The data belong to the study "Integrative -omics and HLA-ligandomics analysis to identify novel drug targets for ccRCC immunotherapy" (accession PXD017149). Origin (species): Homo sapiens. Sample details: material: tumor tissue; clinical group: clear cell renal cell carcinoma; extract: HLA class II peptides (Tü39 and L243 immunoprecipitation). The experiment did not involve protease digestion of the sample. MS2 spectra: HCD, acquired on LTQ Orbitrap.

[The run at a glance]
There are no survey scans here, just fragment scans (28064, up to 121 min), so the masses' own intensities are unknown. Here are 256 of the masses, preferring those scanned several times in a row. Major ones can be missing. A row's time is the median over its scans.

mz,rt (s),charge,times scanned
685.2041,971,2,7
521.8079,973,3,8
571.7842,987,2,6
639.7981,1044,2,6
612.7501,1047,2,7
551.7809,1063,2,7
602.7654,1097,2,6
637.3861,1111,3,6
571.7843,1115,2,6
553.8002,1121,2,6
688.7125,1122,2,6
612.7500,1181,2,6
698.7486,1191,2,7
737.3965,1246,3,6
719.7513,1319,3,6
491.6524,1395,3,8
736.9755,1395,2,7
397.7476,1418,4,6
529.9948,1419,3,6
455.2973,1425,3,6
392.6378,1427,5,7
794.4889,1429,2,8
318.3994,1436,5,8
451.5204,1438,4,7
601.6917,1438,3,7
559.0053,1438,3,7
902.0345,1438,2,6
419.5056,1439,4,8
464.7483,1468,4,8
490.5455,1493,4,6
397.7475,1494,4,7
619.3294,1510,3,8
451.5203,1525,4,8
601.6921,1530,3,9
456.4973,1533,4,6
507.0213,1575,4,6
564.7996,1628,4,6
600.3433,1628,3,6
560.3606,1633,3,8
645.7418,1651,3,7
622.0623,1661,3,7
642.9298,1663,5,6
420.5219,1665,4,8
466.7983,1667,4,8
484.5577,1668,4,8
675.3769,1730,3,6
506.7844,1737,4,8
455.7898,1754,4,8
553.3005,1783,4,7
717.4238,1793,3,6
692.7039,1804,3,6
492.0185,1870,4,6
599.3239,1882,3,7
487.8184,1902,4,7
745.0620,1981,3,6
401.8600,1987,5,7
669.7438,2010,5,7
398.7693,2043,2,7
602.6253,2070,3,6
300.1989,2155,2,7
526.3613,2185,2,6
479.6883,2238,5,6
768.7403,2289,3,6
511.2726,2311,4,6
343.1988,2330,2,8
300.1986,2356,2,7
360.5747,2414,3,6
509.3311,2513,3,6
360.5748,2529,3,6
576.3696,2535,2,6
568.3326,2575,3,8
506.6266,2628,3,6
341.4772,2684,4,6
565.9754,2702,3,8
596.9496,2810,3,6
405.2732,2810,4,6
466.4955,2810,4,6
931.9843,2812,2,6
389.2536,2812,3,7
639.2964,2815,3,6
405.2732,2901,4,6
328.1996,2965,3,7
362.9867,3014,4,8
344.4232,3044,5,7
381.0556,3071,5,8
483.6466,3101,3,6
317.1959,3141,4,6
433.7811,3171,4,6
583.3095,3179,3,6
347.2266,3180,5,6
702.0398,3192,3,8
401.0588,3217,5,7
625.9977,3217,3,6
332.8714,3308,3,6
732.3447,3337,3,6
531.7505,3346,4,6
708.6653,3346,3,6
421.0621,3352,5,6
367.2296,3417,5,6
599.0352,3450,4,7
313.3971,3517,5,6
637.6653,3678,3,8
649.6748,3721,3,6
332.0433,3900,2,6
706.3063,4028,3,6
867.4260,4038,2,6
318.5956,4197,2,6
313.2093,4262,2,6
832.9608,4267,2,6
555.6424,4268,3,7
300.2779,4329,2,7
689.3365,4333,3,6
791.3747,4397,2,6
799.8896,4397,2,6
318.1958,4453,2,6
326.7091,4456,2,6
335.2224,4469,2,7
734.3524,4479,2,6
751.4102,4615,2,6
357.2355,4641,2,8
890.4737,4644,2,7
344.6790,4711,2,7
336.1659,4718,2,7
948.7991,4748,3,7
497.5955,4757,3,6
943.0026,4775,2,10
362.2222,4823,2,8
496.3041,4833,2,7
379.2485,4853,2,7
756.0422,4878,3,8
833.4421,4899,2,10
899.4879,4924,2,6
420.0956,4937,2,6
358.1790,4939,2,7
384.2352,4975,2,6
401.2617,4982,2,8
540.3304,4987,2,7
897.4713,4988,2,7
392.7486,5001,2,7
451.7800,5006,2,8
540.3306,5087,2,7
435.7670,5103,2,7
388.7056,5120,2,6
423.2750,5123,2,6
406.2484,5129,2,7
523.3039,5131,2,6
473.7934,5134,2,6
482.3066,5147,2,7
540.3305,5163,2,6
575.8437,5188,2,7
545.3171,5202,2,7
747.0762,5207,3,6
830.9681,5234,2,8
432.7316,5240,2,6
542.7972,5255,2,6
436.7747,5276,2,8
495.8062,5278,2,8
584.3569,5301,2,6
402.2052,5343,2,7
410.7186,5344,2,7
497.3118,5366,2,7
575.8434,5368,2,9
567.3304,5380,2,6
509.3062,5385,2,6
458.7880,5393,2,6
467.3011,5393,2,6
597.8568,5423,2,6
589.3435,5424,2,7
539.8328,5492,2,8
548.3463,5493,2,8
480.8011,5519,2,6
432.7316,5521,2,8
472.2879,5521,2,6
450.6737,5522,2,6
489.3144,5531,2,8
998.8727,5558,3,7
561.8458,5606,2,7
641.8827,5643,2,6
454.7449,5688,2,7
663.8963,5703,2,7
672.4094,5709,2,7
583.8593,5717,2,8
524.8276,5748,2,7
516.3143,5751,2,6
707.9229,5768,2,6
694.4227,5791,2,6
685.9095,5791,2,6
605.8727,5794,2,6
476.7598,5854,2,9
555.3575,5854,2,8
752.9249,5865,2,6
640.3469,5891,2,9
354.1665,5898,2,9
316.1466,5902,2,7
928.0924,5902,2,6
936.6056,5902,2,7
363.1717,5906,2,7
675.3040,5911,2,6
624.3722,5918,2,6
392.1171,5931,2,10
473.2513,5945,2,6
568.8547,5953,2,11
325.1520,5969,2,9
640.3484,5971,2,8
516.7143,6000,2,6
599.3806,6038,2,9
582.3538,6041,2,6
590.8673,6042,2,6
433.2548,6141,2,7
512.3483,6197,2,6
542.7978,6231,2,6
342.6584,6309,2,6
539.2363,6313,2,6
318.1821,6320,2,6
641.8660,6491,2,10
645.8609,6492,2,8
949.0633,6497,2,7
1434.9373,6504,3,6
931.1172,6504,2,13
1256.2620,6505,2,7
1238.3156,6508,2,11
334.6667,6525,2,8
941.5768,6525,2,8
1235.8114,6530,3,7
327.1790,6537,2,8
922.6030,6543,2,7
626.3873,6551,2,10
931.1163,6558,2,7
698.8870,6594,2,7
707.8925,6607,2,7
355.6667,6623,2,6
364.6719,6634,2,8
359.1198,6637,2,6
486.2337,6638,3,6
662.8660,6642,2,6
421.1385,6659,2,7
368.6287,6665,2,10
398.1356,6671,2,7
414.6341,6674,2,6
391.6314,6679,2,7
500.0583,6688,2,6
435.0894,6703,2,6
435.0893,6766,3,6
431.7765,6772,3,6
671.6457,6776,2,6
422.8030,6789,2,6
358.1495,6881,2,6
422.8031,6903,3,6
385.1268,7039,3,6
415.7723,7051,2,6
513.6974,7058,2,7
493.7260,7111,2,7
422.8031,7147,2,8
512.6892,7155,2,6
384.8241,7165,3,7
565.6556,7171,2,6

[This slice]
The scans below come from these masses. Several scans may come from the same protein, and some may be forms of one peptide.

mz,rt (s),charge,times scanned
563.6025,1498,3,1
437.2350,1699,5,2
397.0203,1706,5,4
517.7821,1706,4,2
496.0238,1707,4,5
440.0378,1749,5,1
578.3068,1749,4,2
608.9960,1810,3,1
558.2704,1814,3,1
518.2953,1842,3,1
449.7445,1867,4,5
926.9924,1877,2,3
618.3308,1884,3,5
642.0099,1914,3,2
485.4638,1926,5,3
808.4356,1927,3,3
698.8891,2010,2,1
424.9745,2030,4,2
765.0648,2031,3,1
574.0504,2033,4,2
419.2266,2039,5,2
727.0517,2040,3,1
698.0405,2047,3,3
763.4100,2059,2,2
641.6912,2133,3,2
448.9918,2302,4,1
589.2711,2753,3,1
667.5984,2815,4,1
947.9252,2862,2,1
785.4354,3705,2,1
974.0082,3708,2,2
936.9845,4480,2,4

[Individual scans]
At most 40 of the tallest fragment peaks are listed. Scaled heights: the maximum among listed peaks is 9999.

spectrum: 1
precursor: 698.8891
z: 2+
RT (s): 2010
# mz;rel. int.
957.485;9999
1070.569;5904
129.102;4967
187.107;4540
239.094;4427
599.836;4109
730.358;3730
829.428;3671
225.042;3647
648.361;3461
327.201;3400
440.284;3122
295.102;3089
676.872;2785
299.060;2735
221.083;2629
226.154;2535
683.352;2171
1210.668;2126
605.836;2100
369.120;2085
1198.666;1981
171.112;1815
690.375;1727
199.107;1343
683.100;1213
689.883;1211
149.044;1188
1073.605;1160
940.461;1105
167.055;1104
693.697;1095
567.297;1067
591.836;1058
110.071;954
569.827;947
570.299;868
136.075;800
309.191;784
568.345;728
Ions assigned: imm H = 110.071, imm Y = 136.075, a2 = 171.112, y2 = 187.107, b2 = 199.107, int PK = 226.154, b3-H2O = 309.191, b3 = 327.201, b4 = 440.284, y5 = 567.297, b5 = 568.345, y10++ = 599.836, b10++ = 605.836, y11++ = 648.361, prec-H2O++ = 689.883, prec-NH3++ = 690.375, y6 = 730.358, y7 = 829.428, y8-NH3 = 940.461, y8 = 957.485, y9 = 1070.569, b9 = 1073.605, y10 = 1198.666, b10 = 1210.668
Peptide candidates:
1) TPKIQVYSRHPA - 0.99
Source protein: Beta-2-microglobulin (B2M, P61769)

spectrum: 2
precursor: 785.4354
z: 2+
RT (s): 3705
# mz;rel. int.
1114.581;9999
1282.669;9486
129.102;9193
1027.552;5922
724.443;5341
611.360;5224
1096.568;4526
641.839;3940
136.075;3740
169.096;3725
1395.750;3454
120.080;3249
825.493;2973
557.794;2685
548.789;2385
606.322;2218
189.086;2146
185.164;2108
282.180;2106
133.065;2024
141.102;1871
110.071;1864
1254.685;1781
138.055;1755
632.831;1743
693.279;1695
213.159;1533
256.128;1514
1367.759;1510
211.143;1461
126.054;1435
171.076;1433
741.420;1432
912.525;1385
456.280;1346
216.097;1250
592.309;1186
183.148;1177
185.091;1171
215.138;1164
Ions assigned: int PA-CO = 141.102, int PA = 169.096, int TS-H2O = 171.076, int SP = 185.091, int VL-CO = 185.164, int TS = 189.086, int VL = 213.159, int LT = 215.138, int SPA = 256.128, int PAL = 282.180, y5 = 456.280, b11-H2O++ = 548.789, b11++ = 557.794, b12++ = 606.322, b6 = 611.360, b13-H2O++ = 632.831, b13++ = 641.839, b7 = 724.443, b8 = 825.493, b9 = 912.525, b10 = 1027.552, b11-H2O = 1096.568, b11 = 1114.581, b13 = 1282.669, a14 = 1367.759, b14 = 1395.750
Peptide candidates:
1) GRVQAVLTSDSPALVG - 0.99
Source protein: Transmembrane glycoprotein NMB (GPNMB, Q14956)

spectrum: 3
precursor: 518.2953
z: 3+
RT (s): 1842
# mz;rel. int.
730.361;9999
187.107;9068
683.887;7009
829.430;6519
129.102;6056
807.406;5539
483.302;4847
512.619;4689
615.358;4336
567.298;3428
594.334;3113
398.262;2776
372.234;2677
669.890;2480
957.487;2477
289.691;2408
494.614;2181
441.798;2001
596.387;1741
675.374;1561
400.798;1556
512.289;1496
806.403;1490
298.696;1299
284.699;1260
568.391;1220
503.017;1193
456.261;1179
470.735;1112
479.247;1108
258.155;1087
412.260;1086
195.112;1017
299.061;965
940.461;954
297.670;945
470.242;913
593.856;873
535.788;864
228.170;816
Against scan 1, the neutral mass is about 156.10 Da heavier. Shared peaks include scan 1's y2, y5, y6, y7 and y8. Shifted by that mass, divided by the ion's charge: that scan's b3 to 483.302 (b4 here), b4 to 596.387 (b5 here), b10++ to 683.887 (b11++ here).
Ions assigned: y2 = 187.107, b2 = 258.155, b5-H2O++ = 289.691, b5++ = 298.696, b7++ = 412.260, y8-H2O++ = 470.242, y8-NH3++ = 470.735, y8++ = 479.247, b4 = 483.302, prec-H2O+++ = 512.289, prec-NH3+++ = 512.619, y9++ = 535.788, y5 = 567.298, a5 = 568.391, b5 = 596.387, b10++ = 615.358, b11-NH3++ = 675.374, b11++ = 683.887, y6 = 730.361, y7 = 829.430, y8-NH3 = 940.461, y8 = 957.487
Peptide candidates:
1) RTPKIQVYSRHPA - 0.99
Source protein: Beta-2-microglobulin (B2M, P61769)

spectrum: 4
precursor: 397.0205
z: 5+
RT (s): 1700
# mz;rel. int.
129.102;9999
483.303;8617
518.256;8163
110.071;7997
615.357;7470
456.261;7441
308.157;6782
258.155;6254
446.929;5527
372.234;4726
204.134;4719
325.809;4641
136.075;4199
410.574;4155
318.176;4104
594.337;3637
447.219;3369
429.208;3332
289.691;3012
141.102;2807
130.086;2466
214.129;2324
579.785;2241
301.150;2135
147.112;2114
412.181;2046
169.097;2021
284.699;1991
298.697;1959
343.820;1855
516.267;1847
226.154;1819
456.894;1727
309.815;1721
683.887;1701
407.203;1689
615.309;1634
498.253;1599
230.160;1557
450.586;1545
Relative to scan 3, this peptide measures about 428.20 Da heavier. The peaks in common include scan 3's b2, b4, b5++, b10++ and b11++. Shifted by that mass: that scan's y2 to 615.309 (y6 here).
Ions assigned: imm H = 110.071, y1-H2O = 129.102, y1-NH3 = 130.086, imm Y = 136.075, int PA-CO = 141.102, y1 = 147.112, int PA = 169.097, y2 = 204.134, int PK = 226.154, a2 = 230.160, b2 = 258.155, b5-H2O++ = 289.691, b5++ = 298.697, y3-NH3 = 301.150, y6++ = 308.157, y3 = 318.176, int YSR = 407.203, b10+++ = 410.574, int PAEN = 412.181, y4-H2O = 429.208, y4 = 447.219, b11+++ = 456.261, b4 = 483.303, y9++ = 498.253, y5 = 518.256, y10++ = 579.785, y6 = 615.309, b10++ = 615.357, b11++ = 683.887
Peptide candidates:
1) RTPKIQVYSRHPAENGK - 0.99
Source protein: Beta-2-microglobulin (B2M, P61769)

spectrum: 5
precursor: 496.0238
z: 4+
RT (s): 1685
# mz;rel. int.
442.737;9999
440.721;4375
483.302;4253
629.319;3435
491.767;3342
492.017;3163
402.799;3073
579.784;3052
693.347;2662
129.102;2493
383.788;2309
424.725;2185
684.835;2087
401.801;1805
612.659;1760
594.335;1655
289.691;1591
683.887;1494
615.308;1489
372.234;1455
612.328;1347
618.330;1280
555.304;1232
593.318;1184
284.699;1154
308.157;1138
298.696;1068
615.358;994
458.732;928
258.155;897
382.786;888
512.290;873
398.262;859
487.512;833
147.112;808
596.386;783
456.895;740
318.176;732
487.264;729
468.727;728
The same neutral mass as scan 4, at another charge and at about the same time. Shared peaks include that scan's b5++, b10++, b11++, y1, y3, y6, y6++ and y10++.
Ions assigned: y1-H2O = 129.102, y1 = 147.112, b2 = 258.155, b5-H2O++ = 289.691, b5++ = 298.696, y6++ = 308.157, y3 = 318.176, b4 = 483.302, prec-NH3++++ = 491.767, prec-NH3++++ M+1 = 492.017, b13+++ = 512.290, b14+++ = 555.304, y10++ = 579.784, b15+++ = 593.318, b5 = 596.386, b16+++ = 612.328, b16+++ M+1 = 612.659, y6 = 615.308, b10++ = 615.358, y11++ = 629.319, b11++ = 683.887, y12-NH3++ = 684.835, y12++ = 693.347
Peptide candidates:
1) RTPKIQVYSRHPAENGK - 0.99
Source protein: Beta-2-microglobulin (B2M, P61769)

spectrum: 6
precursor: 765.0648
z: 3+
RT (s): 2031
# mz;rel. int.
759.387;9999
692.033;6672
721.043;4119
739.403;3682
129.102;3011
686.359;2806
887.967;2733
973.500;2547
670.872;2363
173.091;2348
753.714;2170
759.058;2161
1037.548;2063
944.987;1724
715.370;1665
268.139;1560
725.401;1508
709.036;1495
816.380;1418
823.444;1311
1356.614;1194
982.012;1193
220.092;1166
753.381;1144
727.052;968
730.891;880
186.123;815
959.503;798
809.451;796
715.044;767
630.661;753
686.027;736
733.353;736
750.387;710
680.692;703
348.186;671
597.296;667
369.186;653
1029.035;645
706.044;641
Ions assigned: int GK = 186.123, y2 = 220.092, b2 = 268.139, y3 = 348.186, b3 = 369.186, int PAENGK = 597.296, b11++ = 670.872, b12-NH3++ = 730.891, b12++ = 739.403, prec-H2O+++ = 759.058, prec-NH3+++ = 759.387, y8 = 816.380, b14++ = 823.444, b15++ = 887.967, b16++ = 944.987, b17++ = 973.500, b18-NH3++ = 1029.035, b18++ = 1037.548
Peptide candidates:
1) [Gln->pyro-Glu]-QRTPKIQVYSRHPAENGKSN - 0.90
Source protein: Beta-2-microglobulin (B2M, P61769)

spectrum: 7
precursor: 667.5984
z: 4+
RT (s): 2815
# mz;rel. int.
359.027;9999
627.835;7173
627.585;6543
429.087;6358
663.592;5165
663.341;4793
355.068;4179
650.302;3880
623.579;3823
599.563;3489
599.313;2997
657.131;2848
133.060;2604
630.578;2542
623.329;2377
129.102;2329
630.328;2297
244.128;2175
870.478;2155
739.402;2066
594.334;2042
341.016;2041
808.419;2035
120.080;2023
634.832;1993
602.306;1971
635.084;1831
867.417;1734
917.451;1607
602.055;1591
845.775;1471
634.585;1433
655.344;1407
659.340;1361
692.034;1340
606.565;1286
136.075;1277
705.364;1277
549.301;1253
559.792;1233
Ions assigned: imm F = 120.080, y1 = 133.060, imm Y = 136.075, b9++ = 549.301, b5 = 594.334, b16+++ = 630.328, prec-NH3++++ = 663.341, prec-NH3++++ M+1 = 663.592, b18+++ = 692.034, b12++ = 739.402, b22+++ = 845.775, y15++ = 867.417
Peptide candidates:
1) [Gln->pyro-Glu]-QRTPKIQVYSRHPAENGKSNFLN - 0.90
Source protein: Beta-2-microglobulin (B2M, P61769)

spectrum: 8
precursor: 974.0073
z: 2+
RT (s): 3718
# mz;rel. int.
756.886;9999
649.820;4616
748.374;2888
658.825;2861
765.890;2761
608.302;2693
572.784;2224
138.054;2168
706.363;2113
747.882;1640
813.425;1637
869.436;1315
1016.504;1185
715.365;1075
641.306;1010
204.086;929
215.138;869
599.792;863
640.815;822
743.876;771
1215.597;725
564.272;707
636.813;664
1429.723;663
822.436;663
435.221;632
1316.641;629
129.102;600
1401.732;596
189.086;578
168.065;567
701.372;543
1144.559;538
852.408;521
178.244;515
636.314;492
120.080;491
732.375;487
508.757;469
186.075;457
Ions assigned: imm F = 120.080, int TI = 215.138, b8++ = 508.757, b9-NH3++ = 564.272, b9++ = 572.784, b10-NH3++ = 599.792, b10++ = 608.302, b11-H2O++ = 649.820, b11++ = 658.825, b12-H2O++ = 706.363, b12++ = 715.365, b6 = 732.375, b13-H2O++ = 756.886, b13++ = 765.890, b14-H2O++ = 813.425, b14++ = 822.436, b7-NH3 = 852.408, b7 = 869.436, b8 = 1016.504, b9 = 1144.559, b10 = 1215.597, b11 = 1316.641, a12 = 1401.732, b12 = 1429.723
Peptide candidates:
1) QINRYGHFQATITIVEG - 0.99
Source protein: Transmembrane glycoprotein NMB (GPNMB, Q14956)

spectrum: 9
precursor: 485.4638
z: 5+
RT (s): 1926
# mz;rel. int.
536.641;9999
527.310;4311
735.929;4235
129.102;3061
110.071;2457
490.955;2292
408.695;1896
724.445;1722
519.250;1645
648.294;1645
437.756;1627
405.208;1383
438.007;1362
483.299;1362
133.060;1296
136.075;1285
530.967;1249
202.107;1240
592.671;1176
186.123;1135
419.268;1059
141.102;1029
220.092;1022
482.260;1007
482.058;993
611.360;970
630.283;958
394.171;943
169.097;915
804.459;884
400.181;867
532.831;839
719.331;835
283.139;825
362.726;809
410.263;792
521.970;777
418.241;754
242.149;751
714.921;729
Relative to scan 6, this peptide measures about 130.11 Da heavier. Recurring here: scan 6's y2. Moved by the same mass, divided by the ion's charge: that scan's b11++ to 735.929 (b12++ here), b12++ to 804.459 (b13++ here).
Ions assigned: imm H = 110.071, y1 = 133.060, imm Y = 136.075, int PA-CO = 141.102, int PA = 169.097, int GK = 186.123, y2 = 220.092, b2 = 242.149, b6++ = 362.726, y8-NH3++ = 400.181, y4 = 405.208, y8++ = 408.695, b7-H2O++ = 410.263, b7++ = 419.268, prec-NH3^5 = 482.058, prec-NH3^5 M+1 = 482.260, b8++ = 483.299, b12+++ = 490.955, y5 = 519.250, b9++ = 532.831, b13+++ = 536.641, b15+++ = 592.671, y6-H2O = 630.283, y6 = 648.294, y7 = 719.331, b6 = 724.445, b12++ = 735.929, b13++ = 804.459
Peptide candidates:
1) IQRTPKIQVYSRHPAENGKSN - 0.99
Source protein: Beta-2-microglobulin (B2M, P61769)

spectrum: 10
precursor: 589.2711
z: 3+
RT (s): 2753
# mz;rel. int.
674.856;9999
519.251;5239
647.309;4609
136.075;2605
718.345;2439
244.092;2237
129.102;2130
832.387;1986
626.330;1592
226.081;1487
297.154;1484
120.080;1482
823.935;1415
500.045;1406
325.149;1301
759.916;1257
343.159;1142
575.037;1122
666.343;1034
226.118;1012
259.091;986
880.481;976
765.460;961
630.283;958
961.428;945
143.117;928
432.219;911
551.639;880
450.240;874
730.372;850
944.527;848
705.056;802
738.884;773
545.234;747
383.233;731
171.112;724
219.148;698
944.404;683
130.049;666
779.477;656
Ions assigned: y1-H2O = 130.049, imm Y = 136.075, int GL-CO = 143.117, int GL = 171.112, b2-H2O = 226.081, b2 = 244.092, y2-NH3 = 259.091, b3-H2O = 325.149, b3 = 343.159, y3 = 432.219, y4 = 519.251, b5-H2O = 545.234, y5-NH3 = 630.283, y5 = 647.309, y6 = 718.345, y7 = 832.387, y8-NH3 = 944.404, y8 = 961.428
Peptide candidates:
1) ENVYGLEENAQSRQE - 0.99
Source protein: GTPase IMAP family member 1 (GIMAP1, Q8WWP7)

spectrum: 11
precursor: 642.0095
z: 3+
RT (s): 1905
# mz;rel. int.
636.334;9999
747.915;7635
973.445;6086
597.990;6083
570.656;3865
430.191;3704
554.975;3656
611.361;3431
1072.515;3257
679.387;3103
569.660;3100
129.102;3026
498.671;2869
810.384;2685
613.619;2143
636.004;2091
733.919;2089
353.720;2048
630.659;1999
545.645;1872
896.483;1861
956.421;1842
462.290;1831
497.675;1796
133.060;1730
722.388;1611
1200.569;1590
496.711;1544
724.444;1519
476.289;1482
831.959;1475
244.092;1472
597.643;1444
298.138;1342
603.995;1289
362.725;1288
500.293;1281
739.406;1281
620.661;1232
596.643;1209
Ions assigned: y1 = 133.060, y2-H2O = 244.092, int PAE = 298.138, b6-H2O++ = 353.720, b6++ = 362.725, y4 = 430.191, b8++ = 476.289, b5 = 611.361, prec-H2O+++ = 636.004, prec-NH3+++ = 636.334, b11++ = 679.387, b6 = 724.444, b12-NH3++ = 739.406, b12++ = 747.915, y7 = 810.384, b14++ = 831.959, b15++ = 896.483, y8-NH3 = 956.421, y8 = 973.445, y9 = 1072.515, y10 = 1200.569
Peptide candidates:
1) QRTPKIQVYSRHPAEN - 0.99
Source protein: Beta-2-microglobulin (B2M, P61769)

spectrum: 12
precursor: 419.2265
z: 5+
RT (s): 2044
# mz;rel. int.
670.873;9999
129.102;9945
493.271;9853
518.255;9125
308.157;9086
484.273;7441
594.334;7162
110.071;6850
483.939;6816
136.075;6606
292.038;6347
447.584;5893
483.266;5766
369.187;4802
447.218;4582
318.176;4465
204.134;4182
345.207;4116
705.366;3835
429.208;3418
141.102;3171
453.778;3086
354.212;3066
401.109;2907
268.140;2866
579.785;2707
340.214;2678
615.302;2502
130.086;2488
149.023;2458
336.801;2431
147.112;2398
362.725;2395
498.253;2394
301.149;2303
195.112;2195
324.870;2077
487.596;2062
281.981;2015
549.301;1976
Compared with scan 6, this peptide measures about 201.08 Da lighter. Recurring here: that scan's b2, b3 and b11++. Moved by the same mass: that scan's y3 to 147.112 (y1 here), y8 to 615.302 (y6 here).
Ions assigned: imm H = 110.071, y1-H2O = 129.102, y1-NH3 = 130.086, imm Y = 136.075, y1 = 147.112, y2 = 204.134, b2 = 268.140, y3-NH3 = 301.149, y6++ = 308.157, y3 = 318.176, b6-H2O++ = 345.207, b6++ = 354.212, b3 = 369.187, y4-H2O = 429.208, y4 = 447.218, b11+++ = 447.584, b12+++ = 493.271, y9++ = 498.253, y5 = 518.255, b9++ = 549.301, y10++ = 579.785, b5 = 594.334, y6 = 615.302, b11++ = 670.873
Peptide candidates:
1) [Gln->pyro-Glu]-QRTPKIQVYSRHPAENGK - 0.99
Source protein: Beta-2-microglobulin (B2M, P61769)

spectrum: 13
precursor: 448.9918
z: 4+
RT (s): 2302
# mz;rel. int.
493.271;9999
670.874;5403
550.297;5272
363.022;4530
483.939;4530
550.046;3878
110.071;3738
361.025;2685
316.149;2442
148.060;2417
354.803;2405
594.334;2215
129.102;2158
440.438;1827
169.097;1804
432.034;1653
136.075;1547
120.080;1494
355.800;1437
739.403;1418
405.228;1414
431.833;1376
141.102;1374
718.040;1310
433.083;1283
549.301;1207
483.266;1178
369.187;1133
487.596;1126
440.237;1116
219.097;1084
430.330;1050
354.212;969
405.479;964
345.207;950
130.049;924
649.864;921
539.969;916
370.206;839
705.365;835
Compared with scan 12, the neutral mass is about 299.16 Da lighter. Shared peaks include scan 12's b3, b5, b6++, b11++ and b12+++. Shifted by that mass: that scan's y4 to 148.060 (y1 here), y5 to 219.097 (y2 here), y6 to 316.149 (y3 here).
Ions assigned: imm H = 110.071, y1-H2O = 130.049, imm Y = 136.075, int PA-CO = 141.102, y1 = 148.060, int PA = 169.097, y2 = 219.097, y3 = 316.149, b6-H2O++ = 345.207, b6++ = 354.212, b3 = 369.187, b12+++ = 493.271, b5 = 594.334, b11++ = 670.874, b12++ = 739.403
Peptide candidates:
1) [Gln->pyro-Glu]-QRTPKIQVYSRHPAE - 0.99
Source protein: Beta-2-microglobulin (B2M, P61769)

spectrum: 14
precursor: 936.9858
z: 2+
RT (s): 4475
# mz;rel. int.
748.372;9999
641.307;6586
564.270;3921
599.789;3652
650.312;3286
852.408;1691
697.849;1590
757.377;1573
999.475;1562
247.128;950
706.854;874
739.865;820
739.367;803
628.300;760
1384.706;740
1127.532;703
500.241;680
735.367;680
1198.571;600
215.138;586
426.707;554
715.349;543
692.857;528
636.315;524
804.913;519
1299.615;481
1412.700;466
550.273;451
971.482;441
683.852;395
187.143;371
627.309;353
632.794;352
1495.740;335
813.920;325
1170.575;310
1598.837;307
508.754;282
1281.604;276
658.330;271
Ions assigned: int TI-CO = 187.143, int TI = 215.138, y2 = 247.128, b8++ = 500.241, b9++ = 564.270, b10++ = 599.789, b5-NH3 = 641.307, b11++ = 650.312, b5 = 658.330, b12-H2O++ = 697.849, b12++ = 706.854, b6 = 715.349, b13-H2O++ = 748.372, b13++ = 757.377, b14-H2O++ = 804.913, b14++ = 813.920, b7 = 852.408, a8 = 971.482, b8 = 999.475, b9 = 1127.532, a10 = 1170.575, b10 = 1198.571, b11-H2O = 1281.604, b11 = 1299.615, a12 = 1384.706, b12 = 1412.700, b13-H2O = 1495.740
Peptide candidates:
1) [Gln->pyro-Glu]-QINRYGHFQATITIVE - 0.99
Source protein: Transmembrane glycoprotein NMB (GPNMB, Q14956)

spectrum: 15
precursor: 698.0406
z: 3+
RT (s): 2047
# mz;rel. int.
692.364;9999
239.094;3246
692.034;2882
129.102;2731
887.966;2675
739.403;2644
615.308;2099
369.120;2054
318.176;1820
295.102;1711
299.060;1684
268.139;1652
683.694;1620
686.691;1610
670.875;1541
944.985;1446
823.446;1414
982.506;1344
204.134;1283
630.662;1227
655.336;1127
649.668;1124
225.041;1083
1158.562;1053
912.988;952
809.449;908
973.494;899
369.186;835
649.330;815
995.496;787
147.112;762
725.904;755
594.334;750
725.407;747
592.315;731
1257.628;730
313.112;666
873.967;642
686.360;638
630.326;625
Same neutral mass as scan 12, at another charge and at about the same time. The peaks in common include scan 12's b2, b3, b5, b11++, y1, y2, y3 and y6.
Ions assigned: y1-H2O = 129.102, y1 = 147.112, y2 = 204.134, b2 = 268.139, y3 = 318.176, b3 = 369.186, b5 = 594.334, y6 = 615.308, b11++ = 670.875, prec-H2O+++ = 692.034, prec-NH3+++ = 692.364, b12++ = 739.403, b14++ = 823.446, b15++ = 887.966, y16++ = 912.988, b16++ = 944.985, b17++ = 973.494, y9 = 995.496, y10 = 1158.562, y11 = 1257.628
Peptide candidates:
1) [Gln->pyro-Glu]-QRTPKIQVYSRHPAENGK - 0.99
Source protein: Beta-2-microglobulin (B2M, P61769)

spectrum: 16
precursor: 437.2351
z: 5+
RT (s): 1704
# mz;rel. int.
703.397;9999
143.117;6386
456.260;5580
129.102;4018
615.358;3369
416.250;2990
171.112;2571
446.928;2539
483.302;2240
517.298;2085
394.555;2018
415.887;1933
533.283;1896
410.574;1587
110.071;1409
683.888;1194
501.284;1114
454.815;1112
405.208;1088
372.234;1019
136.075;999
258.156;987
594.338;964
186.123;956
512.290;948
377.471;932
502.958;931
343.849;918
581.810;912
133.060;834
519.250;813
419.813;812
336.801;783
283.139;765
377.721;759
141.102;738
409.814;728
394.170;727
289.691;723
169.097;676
Relative to scan 4, this peptide measures about 201.07 Da heavier. The peaks in common include scan 4's b2, b4, b10++, b10+++, b11++ and b11+++. Moved by the same mass: scan 4's y2 to 405.208 (y4 here), y3 to 519.250 (y5 here).
Ions assigned: imm H = 110.071, y1 = 133.060, imm Y = 136.075, b2 = 258.156, b5-H2O++ = 289.691, y4 = 405.208, b10+++ = 410.574, b11+++ = 456.260, b4 = 483.302, b13+++ = 512.290, y5 = 519.250, b10++ = 615.358, b11++ = 683.888
Peptide candidates:
1) RTPKIQVYSRHPAENGKSN - 0.90
Source protein: Beta-2-microglobulin (B2M, P61769)

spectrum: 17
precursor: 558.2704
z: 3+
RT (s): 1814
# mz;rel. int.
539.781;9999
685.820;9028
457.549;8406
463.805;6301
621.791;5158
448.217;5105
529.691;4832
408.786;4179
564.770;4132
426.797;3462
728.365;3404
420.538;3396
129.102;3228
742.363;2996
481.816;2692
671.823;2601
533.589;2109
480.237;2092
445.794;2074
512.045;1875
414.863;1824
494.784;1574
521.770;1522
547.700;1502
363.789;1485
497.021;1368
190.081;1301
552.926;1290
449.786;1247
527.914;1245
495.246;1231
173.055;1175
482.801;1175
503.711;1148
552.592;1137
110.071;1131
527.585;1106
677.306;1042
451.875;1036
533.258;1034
Ions assigned: imm H = 110.071, y2-NH3 = 173.055, y2 = 190.081, prec-NH3+++ = 552.592, prec-NH3+++ M+1 = 552.926, b9++ = 564.770, b10++ = 621.791, b11-NH3++ = 677.306, b11++ = 685.820, b12++ = 742.363
Peptide candidates:
1) RPSAYMREHNQLNG - 0.90
Source protein: Transmembrane glycoprotein NMB (GPNMB, Q14956)

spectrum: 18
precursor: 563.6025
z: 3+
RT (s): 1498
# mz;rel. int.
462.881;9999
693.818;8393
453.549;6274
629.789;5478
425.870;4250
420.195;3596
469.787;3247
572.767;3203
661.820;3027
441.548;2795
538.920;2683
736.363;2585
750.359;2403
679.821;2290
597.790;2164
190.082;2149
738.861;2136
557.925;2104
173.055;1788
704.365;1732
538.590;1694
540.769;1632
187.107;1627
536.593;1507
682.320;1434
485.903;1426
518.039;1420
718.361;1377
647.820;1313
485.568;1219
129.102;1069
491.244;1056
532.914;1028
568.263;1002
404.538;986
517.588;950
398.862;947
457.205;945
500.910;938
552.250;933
Relative to scan 17, the neutral mass is about 16.00 Da heavier. Recurring here: scan 17's y2. Shifted by that mass, divided by the ion's charge: that scan's b9++ to 572.767, b10++ to 629.789, b11++ to 693.818, b12++ to 750.359.
Ions assigned: y2-NH3 = 173.055, y2 = 190.082, prec-NH3+++ = 557.925, b9++ = 572.767, b10++ = 629.789, y6 = 682.320, b11++ = 693.818, b12++ = 750.359
Peptide candidates:
1) RPSAYM[Oxidation]REHNQLNG - 0.90
Source protein: Transmembrane glycoprotein NMB (GPNMB, Q14956)

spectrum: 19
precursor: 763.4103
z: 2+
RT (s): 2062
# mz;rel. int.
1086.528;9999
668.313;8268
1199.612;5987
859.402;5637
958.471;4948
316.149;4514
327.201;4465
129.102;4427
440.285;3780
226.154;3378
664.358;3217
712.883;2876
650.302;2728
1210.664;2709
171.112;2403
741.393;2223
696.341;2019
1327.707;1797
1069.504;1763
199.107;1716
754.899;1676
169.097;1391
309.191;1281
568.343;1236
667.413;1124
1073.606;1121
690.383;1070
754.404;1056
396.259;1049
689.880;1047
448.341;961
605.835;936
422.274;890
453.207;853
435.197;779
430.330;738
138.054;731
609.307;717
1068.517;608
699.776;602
Relative to scan 1, the neutral mass is about 129.04 Da heavier. Recurring here: scan 1's b2, b3, b4, b5, b9, b10 and b10++. Moved by the same mass: that scan's y2 to 316.149 (y3 here), y5 to 696.341 (y6 here), y6 to 859.402 (y7 here), y7 to 958.471 (y8 here), y8 to 1086.528 (y9 here).
Ions assigned: int PA = 169.097, a2 = 171.112, b2 = 199.107, int PK = 226.154, b3-H2O = 309.191, y3 = 316.149, b3 = 327.201, b4-H2O = 422.274, y4-H2O = 435.197, b4 = 440.285, y4 = 453.207, b5 = 568.343, b10++ = 605.835, y5 = 609.307, y11++ = 664.358, b6 = 667.413, b12++ = 689.880, b12++ M+1 = 690.383, y6 = 696.341, y12++ = 712.883, prec-H2O++ = 754.404, prec-NH3++ = 754.899, y7 = 859.402, y8 = 958.471, y9-H2O = 1068.517, y9-NH3 = 1069.504, b9 = 1073.606, y9 = 1086.528, y10 = 1199.612, b10 = 1210.664, y11 = 1327.707
Peptide candidates:
1) TPKIQVYSRHPAE - 0.99
Source protein: Beta-2-microglobulin (B2M, P61769)

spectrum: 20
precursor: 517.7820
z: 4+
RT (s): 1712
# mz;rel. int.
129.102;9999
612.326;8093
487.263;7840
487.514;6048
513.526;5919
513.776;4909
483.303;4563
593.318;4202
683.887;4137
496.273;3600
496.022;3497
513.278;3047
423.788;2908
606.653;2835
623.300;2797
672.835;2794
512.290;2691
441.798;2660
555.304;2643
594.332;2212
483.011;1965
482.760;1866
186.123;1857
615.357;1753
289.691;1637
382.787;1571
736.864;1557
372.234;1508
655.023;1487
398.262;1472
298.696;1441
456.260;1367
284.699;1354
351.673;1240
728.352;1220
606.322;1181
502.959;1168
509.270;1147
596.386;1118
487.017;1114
Relative to scan 4, the neutral mass is about 87.03 Da heavier. Shared peaks include scan 4's b4, b5++, b10++, b11++ and b11+++. Shifted by that mass, divided by the ion's charge: scan 4's y6++ to 351.673 (y7++ here), y10++ to 623.300 (y11++ here).
Ions assigned: int GK = 186.123, b5-H2O++ = 289.691, b5++ = 298.696, y7++ = 351.673, b11+++ = 456.260, b4 = 483.303, b13+++ = 512.290, prec-H2O++++ = 513.278, prec-NH3++++ = 513.526, prec-NH3++++ M+1 = 513.776, b14+++ = 555.304, b15+++ = 593.318, b5 = 596.386, b16+++ = 612.326, b10++ = 615.357, y11++ = 623.300, b17+++ = 655.023, y12++ = 672.835, b11++ = 683.887, y13-NH3++ = 728.352, y13++ = 736.864
Peptide candidates:
1) RTPKIQVYSRHPAENGKS - 0.99
Source protein: Beta-2-microglobulin (B2M, P61769)

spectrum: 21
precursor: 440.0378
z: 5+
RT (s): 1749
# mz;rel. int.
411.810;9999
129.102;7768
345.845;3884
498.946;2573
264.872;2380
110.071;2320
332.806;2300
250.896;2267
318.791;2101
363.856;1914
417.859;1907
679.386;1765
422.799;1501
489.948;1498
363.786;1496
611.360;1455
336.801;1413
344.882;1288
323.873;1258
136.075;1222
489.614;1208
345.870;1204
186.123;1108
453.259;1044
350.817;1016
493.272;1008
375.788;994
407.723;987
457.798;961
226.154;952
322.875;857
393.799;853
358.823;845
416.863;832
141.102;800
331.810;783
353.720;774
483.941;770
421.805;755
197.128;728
Against scan 20, the neutral mass is about 128.05 Da heavier. Moved by the same mass, divided by the ion's charge: scan 20's b4 to 611.360 (b5 here), b10++ to 679.386 (b11++ here), b11+++ to 498.946 (b12+++ here).
Ions assigned: imm H = 110.071, imm Y = 136.075, b6-H2O++ = 353.720, b11+++ = 453.259, b12+++ = 498.946, b5 = 611.360, b11++ = 679.386
Peptide candidates:
1) QRTPKIQVYSRHPAENGKS - 0.60
Source protein: Beta-2-microglobulin (B2M, P61769), if the peptide is right

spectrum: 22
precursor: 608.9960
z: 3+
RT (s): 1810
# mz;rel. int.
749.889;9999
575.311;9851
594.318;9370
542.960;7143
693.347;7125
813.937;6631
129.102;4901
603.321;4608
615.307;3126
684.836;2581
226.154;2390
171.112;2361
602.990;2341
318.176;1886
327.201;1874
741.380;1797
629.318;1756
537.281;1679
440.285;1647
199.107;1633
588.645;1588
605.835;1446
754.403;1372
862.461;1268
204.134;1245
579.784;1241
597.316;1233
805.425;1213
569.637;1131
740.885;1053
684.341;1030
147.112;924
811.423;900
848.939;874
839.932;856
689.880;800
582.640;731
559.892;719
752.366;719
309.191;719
Compared with scan 5, this peptide measures about 156.10 Da lighter. The peaks in common include that scan's y1, y3, y6, y10++, y11++ and y12++. Shifted by that mass, divided by the ion's charge: that scan's b4 to 327.201 (b3 here), b5 to 440.285 (b4 here), b11++ to 605.835 (b10++ here).
Ions assigned: y1-H2O = 129.102, y1 = 147.112, a2 = 171.112, b2 = 199.107, y2 = 204.134, int PK = 226.154, b3-H2O = 309.191, y3 = 318.176, b3 = 327.201, b4 = 440.285, y14+++ = 542.960, y15+++ = 575.311, y10++ = 579.784, prec-H2O+++ = 602.990, prec-NH3+++ = 603.321, b10++ = 605.835, y6 = 615.307, y11++ = 629.318, y12-H2O++ = 684.341, y12-NH3++ = 684.836, b12++ = 689.880, y12++ = 693.347, y13-H2O++ = 740.885, y13-NH3++ = 741.380, y13++ = 749.889, y7 = 752.366, b13++ = 754.403, y14-NH3++ = 805.425, b14++ = 811.423, y14++ = 813.937, b15++ = 839.932, y15++ = 862.461
Peptide candidates:
1) TPKIQVYSRHPAENGK - 0.99
Source protein: Beta-2-microglobulin (B2M, P61769)

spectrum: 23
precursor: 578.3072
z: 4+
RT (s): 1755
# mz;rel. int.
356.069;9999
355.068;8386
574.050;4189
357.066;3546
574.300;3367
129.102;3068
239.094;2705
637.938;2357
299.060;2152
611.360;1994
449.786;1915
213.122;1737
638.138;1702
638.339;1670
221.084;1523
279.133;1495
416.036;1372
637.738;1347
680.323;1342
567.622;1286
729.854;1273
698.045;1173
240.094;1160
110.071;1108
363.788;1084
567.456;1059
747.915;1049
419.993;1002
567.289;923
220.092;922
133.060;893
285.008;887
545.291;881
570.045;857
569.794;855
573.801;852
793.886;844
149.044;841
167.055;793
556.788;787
Compared with scan 9, this peptide measures about 113.08 Da lighter. Shared peaks include that scan's y1 and y2. Moved by the same mass, divided by the ion's charge: scan 9's b6 to 611.360 (b5 here), b13++ to 747.915 (b12++ here).
Ions assigned: imm H = 110.071, y1 = 133.060, y2 = 220.092, y15+++ = 567.289, y15+++ M+1 = 567.622, prec-H2O++++ = 573.801, prec-NH3++++ = 574.050, prec-NH3++++ M+1 = 574.300, b5 = 611.360, y12++ = 680.323, y13++ = 729.854, b12++ = 747.915, y14++ = 793.886
Peptide candidates:
1) QRTPKIQVYSRHPAENGKSN - 0.90
Source protein: Beta-2-microglobulin (B2M, P61769)

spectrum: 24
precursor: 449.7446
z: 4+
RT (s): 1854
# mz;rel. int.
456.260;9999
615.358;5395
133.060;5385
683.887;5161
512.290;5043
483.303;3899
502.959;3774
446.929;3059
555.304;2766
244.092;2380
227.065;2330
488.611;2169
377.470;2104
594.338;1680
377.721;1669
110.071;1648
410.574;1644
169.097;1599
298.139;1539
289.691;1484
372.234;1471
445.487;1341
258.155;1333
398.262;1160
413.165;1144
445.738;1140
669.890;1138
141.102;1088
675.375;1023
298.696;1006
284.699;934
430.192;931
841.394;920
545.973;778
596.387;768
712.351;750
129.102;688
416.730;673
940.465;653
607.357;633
Relative to scan 11, the neutral mass is about 128.06 Da lighter. The peaks in common include that scan's y1 and y4. Moved by the same mass, divided by the ion's charge: that scan's b5 to 483.303 (b4 here), b6 to 596.387 (b5 here), b6++ to 298.696 (b5++ here), b11++ to 615.358 (b10++ here), b12++ to 683.887 (b11++ here).
Ions assigned: imm H = 110.071, y1 = 133.060, int PA-CO = 141.102, int PA = 169.097, y2-H2O = 244.092, b2 = 258.155, b5-H2O++ = 289.691, int PAE = 298.139, b5++ = 298.696, b10+++ = 410.574, y4-NH3 = 413.165, y4 = 430.192, prec-NH3++++ = 445.487, prec-NH3++++ M+1 = 445.738, b11+++ = 456.260, b4 = 483.303, b12+++ = 488.611, b13+++ = 512.290, b14+++ = 555.304, b5 = 596.387, b10++ = 615.358, b11-NH3++ = 675.375, b11++ = 683.887
Peptide candidates:
1) RTPKIQVYSRHPAEN - 0.99
Source protein: Beta-2-microglobulin (B2M, P61769)

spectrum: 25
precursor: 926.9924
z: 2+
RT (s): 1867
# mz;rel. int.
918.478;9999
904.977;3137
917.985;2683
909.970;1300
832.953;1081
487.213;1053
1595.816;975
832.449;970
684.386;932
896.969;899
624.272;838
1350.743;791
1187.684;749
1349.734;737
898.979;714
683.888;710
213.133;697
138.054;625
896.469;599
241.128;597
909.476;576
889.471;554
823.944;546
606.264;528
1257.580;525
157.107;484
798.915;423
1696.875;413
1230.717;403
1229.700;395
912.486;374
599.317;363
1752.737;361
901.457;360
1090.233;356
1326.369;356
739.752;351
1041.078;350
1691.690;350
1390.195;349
Relative to scan 3, this peptide measures about 300.11 Da heavier. Shared peaks include scan 3's b11++. Shifted by that mass: that scan's y2 to 487.213 (y5 here), y8 to 1257.580 (y11 here).
Ions assigned: b2-NH3 = 241.128, y5 = 487.213, y6-H2O = 606.264, y6 = 624.272, b11++ = 683.888, b11++ M+1 = 684.386, b14-NH3++ = 823.944, b14++ = 832.449, b14++ M+1 = 832.953, b15++ = 889.471, prec-H2O++ = 917.985, prec-NH3++ = 918.478, b10 = 1229.700, y11 = 1257.580, b11-NH3 = 1349.734, b11-NH3 M+1 = 1350.743, y14 = 1595.816, y15 = 1696.875
Peptide candidates:
1) RTPKIQVYSRHPAENG - 0.90
Source protein: Beta-2-microglobulin (B2M, P61769)

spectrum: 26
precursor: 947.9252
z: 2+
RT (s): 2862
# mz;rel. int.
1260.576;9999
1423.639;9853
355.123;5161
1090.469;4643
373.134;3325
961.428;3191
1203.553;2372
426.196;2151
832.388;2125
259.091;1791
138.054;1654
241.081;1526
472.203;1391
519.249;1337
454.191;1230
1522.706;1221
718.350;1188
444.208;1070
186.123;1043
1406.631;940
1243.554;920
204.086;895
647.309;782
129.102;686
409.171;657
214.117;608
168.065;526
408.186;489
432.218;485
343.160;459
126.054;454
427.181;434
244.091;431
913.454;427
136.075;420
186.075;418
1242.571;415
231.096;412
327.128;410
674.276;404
Relative to scan 10, this peptide measures about 129.04 Da heavier. Recurring here: that scan's y3, y4, y5, y6, y7 and y8. Shifted by that mass: that scan's b2 to 373.134 (b3 here), b3 to 472.203 (b4 here).
Ions assigned: imm Y = 136.075, int NV-CO = 186.123, int NV = 214.117, a2 = 231.096, b2-H2O = 241.081, int EN = 244.091, b2 = 259.091, int ENV = 343.160, b3-H2O = 355.123, b3 = 373.134, y3 = 432.218, a4 = 444.208, b4-H2O = 454.191, b4 = 472.203, y4 = 519.249, y5 = 647.309, b6-H2O = 674.276, y6 = 718.350, y7 = 832.388, y8 = 961.428, y9 = 1090.469, y10 = 1203.553, y11-H2O = 1242.571, y11-NH3 = 1243.554, y11 = 1260.576, y12 = 1423.639, y13 = 1522.706
Peptide candidates:
1) EENVYGLEENAQSRQE - 0.99
Source protein: GTPase IMAP family member 1 (GIMAP1, Q8WWP7)

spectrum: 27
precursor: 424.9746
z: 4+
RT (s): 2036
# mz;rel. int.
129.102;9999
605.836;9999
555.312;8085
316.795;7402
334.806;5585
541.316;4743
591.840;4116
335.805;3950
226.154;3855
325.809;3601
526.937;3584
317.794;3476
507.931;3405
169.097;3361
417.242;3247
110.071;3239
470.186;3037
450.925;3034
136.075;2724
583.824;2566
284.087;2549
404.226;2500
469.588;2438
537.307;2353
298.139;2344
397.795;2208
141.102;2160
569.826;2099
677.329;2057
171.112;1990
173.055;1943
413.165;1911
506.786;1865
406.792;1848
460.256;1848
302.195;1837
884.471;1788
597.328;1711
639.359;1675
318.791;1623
Ions assigned: imm H = 110.071, imm Y = 136.075, a2 = 171.112, y2-NH3 = 173.055, int PAE = 298.139, b10+++ = 404.226, b12+++ = 460.256, y5-NH3 = 470.186, b9++ = 537.307, b10-NH3++ = 597.328, b10++ = 605.836, y12-NH3++ = 677.329
Peptide candidates:
1) TPKIQVYSRHPAENG - 0.60
Source protein: Beta-2-microglobulin (B2M, P61769), if the peptide is right

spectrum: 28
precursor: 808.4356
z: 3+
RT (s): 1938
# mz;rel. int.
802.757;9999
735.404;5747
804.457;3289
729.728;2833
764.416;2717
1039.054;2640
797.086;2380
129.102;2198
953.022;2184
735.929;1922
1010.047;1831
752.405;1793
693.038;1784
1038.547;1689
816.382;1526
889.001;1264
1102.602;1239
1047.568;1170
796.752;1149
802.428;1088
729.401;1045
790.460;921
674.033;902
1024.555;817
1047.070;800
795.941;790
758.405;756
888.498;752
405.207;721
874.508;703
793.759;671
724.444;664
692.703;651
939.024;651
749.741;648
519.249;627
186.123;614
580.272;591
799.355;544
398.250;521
The same neutral mass as scan 9, at another charge and at about the same time. Shared peaks include that scan's b6, b12++, b13++, y4 and y5.
Ions assigned: int GK = 186.123, b3 = 398.250, y4 = 405.207, y5 = 519.249, b6 = 724.444, b12++ = 735.929, b13-NH3++ = 795.941, y8-NH3 = 799.355, prec-H2O+++ = 802.428, prec-NH3+++ = 802.757, b13++ = 804.457, y8 = 816.382, b15++ = 888.498, b15++ M+1 = 889.001, b16++ = 953.022, b17++ = 1010.047, b18++ = 1038.547, b18++ M+1 = 1039.054, b19++ = 1102.602
Peptide candidates:
1) IQRTPKIQVYSRHPAENGKSN - 0.90
Source protein: Beta-2-microglobulin (B2M, P61769)

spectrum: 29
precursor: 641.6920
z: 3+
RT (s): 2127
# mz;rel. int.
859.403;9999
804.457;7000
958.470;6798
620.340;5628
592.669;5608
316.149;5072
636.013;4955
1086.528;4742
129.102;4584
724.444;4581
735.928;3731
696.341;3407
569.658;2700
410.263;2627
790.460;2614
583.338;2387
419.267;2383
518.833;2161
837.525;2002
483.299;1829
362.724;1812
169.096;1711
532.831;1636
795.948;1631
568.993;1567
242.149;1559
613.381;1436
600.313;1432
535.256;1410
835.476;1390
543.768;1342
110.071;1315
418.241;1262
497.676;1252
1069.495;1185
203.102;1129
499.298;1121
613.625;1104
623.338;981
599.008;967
Relative to scan 19, this peptide measures about 397.25 Da heavier. Shared peaks include that scan's y3, y6, y7, y8 and y9. Moved by the same mass, divided by the ion's charge: that scan's b3 to 724.444 (b6 here), b4 to 837.525 (b7 here), b10++ to 804.457 (b13++ here).
Ions assigned: imm H = 110.071, int PA = 169.096, b2 = 242.149, y3 = 316.149, b6++ = 362.724, b7-H2O++ = 410.263, b7++ = 419.267, b8++ = 483.299, b4 = 499.298, b9++ = 532.831, y9-NH3++ = 535.256, y9++ = 543.768, y10++ = 600.313, prec-NH3+++ = 636.013, y6 = 696.341, b6 = 724.444, b12++ = 735.928, b13-NH3++ = 795.948, b13++ = 804.457, b7 = 837.525, y7 = 859.403, y8 = 958.470, y9-NH3 = 1069.495, y9 = 1086.528
Peptide candidates:
1) IQRTPKIQVYSRHPAE - 0.99
Source protein: Beta-2-microglobulin (B2M, P61769)

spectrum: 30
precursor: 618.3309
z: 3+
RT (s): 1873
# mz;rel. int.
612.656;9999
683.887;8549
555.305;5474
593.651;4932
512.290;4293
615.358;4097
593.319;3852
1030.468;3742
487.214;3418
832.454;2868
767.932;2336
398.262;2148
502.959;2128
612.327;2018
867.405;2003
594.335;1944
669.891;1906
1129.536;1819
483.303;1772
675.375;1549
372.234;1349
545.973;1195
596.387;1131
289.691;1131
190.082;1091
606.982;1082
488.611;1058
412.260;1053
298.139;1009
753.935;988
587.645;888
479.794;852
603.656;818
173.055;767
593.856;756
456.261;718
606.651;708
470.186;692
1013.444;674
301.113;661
Same neutral mass as scan 25, in a different charge state and at about the same time. Shared peaks include scan 25's b11++, b14++ and y5.
Ions assigned: y2-NH3 = 173.055, y2 = 190.082, b5-H2O++ = 289.691, int PAE = 298.139, y3-H2O = 301.113, b7++ = 412.260, y5-NH3 = 470.186, b4 = 483.303, y5 = 487.214, b5 = 596.387, prec-H2O+++ = 612.327, prec-NH3+++ = 612.656, b10++ = 615.358, b11-NH3++ = 675.375, b11++ = 683.887, b13++ = 767.932, b14++ = 832.454, y8 = 867.405, y9-NH3 = 1013.444, y9 = 1030.468, y10 = 1129.536
Peptide candidates:
1) RTPKIQVYSRHPAENG - 0.99
Source protein: Beta-2-microglobulin (B2M, P61769)

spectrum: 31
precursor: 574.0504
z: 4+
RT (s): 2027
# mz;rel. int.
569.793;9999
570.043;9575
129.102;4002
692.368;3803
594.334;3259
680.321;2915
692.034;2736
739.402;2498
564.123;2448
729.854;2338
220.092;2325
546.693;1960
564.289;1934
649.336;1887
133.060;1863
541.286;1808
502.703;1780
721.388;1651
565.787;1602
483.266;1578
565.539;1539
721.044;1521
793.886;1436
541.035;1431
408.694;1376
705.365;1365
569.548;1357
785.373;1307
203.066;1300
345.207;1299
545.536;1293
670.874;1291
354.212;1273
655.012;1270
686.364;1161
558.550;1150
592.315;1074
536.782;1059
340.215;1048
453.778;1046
Same neutral mass as scan 6, at another charge and at about the same time. Shared peaks include that scan's b11++, b12++ and y2.
Ions assigned: y1 = 133.060, y2-NH3 = 203.066, y2 = 220.092, b6-H2O++ = 345.207, b6++ = 354.212, y8++ = 408.694, prec-H2O++++ = 569.548, prec-NH3++++ = 569.793, prec-NH3++++ M+1 = 570.043, b15+++ = 592.315, b5 = 594.334, b17+++ = 649.336, b11++ = 670.874, y12++ = 680.321, b18+++ = 692.034, b18+++ M+1 = 692.368, b19+++ = 721.044, y13++ = 729.854, b12++ = 739.402, y14-NH3++ = 785.373, y14++ = 793.886
Peptide candidates:
1) [Gln->pyro-Glu]-QRTPKIQVYSRHPAENGKSN - 0.99
Source protein: Beta-2-microglobulin (B2M, P61769)

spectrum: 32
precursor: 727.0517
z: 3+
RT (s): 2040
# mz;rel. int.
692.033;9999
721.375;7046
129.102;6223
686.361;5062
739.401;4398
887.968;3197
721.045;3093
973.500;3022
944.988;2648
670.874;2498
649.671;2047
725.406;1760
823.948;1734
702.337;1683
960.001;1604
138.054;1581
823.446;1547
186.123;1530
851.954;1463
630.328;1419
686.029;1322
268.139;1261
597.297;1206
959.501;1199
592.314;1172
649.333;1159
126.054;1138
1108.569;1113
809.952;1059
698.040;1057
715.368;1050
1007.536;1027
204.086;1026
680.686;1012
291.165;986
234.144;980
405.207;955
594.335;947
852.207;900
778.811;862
Compared with scan 15, this peptide measures about 87.03 Da heavier. Recurring here: that scan's b2, b5, b11++, b12++, b14++, b15++, b16++ and b17++. Moved by the same mass: scan 15's y1 to 234.144 (y2 here), y2 to 291.165 (y3 here), y3 to 405.207 (y4 here), y6 to 702.337 (y7 here).
Ions assigned: int GK = 186.123, y2 = 234.144, b2 = 268.139, y3 = 291.165, y4 = 405.207, b5 = 594.335, int PAENGK = 597.297, b11++ = 670.874, y7 = 702.337, prec-H2O+++ = 721.045, prec-NH3+++ = 721.375, b12++ = 739.401, b14++ = 823.446, b14++ M+1 = 823.948, b15++ = 887.968, b16++ = 944.988, b17++ = 973.500
Peptide candidates:
1) [Gln->pyro-Glu]-QRTPKIQVYSRHPAENGKS - 0.90
Source protein: Beta-2-microglobulin (B2M, P61769)

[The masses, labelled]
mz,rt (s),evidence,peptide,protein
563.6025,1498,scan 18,RPSAYM[Oxidation]REHNQLNG,GPNMB
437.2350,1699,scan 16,RTPKIQVYSRHPAENGKSN,B2M
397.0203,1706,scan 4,RTPKIQVYSRHPAENGK,B2M
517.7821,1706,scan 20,RTPKIQVYSRHPAENGKS,B2M
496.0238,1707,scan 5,RTPKIQVYSRHPAENGK,B2M
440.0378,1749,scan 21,QRTPKIQVYSRHPAENGKS (uncertain),"B2M, if the peptide is right"
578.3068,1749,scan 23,QRTPKIQVYSRHPAENGKSN,B2M
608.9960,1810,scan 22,TPKIQVYSRHPAENGK,B2M
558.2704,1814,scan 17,RPSAYMREHNQLNG,GPNMB
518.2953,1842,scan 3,RTPKIQVYSRHPA,B2M
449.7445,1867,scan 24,RTPKIQVYSRHPAEN,B2M
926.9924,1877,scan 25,RTPKIQVYSRHPAENG,B2M
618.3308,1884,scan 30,RTPKIQVYSRHPAENG,B2M
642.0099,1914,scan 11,QRTPKIQVYSRHPAEN,B2M
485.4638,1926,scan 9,IQRTPKIQVYSRHPAENGKSN,B2M
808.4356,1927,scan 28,IQRTPKIQVYSRHPAENGKSN,B2M
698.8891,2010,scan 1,TPKIQVYSRHPA,B2M
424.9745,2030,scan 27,TPKIQVYSRHPAENG (uncertain),"B2M, if the peptide is right"
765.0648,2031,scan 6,[Gln->pyro-Glu]-QRTPKIQVYSRHPAENGKSN,B2M
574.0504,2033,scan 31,[Gln->pyro-Glu]-QRTPKIQVYSRHPAENGKSN,B2M
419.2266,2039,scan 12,[Gln->pyro-Glu]-QRTPKIQVYSRHPAENGK,B2M
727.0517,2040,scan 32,[Gln->pyro-Glu]-QRTPKIQVYSRHPAENGKS,B2M
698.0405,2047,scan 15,[Gln->pyro-Glu]-QRTPKIQVYSRHPAENGK,B2M
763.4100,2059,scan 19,TPKIQVYSRHPAE,B2M
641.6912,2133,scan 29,IQRTPKIQVYSRHPAE,B2M
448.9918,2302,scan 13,[Gln->pyro-Glu]-QRTPKIQVYSRHPAE,B2M
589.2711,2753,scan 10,ENVYGLEENAQSRQE,GIMAP1
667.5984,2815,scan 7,[Gln->pyro-Glu]-QRTPKIQVYSRHPAENGKSNFLN,B2M
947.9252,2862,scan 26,EENVYGLEENAQSRQE,GIMAP1
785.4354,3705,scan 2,GRVQAVLTSDSPALVG,GPNMB
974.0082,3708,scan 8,QINRYGHFQATITIVEG,GPNMB
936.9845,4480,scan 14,[Gln->pyro-Glu]-QINRYGHFQATITIVE,GPNMB

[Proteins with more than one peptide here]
- Scans 1, 3, 4, 5, 6, 7, 9, 11, 12, 13, 15, 16, 19, 20, 22, 23, 24, 25, 28, 29, 30, 31 and 32: 17 peptides of Beta-2-microglobulin (B2M, P61769). These scans cover residues 21-44 of its 119 residues. Scans 21 and 27 may belong here too.
- Scans 2, 8, 14, 17 and 18: 4 peptides of Transmembrane glycoprotein NMB (GPNMB, Q14956). These scans cover residues 33-46, 76-91 and 370-386 of its 572 residues.
- Scans 10 and 26: 2 peptides of GTPase IMAP family member 1 (GIMAP1, Q8WWP7). These scans cover residues 10-25 of its 306 residues.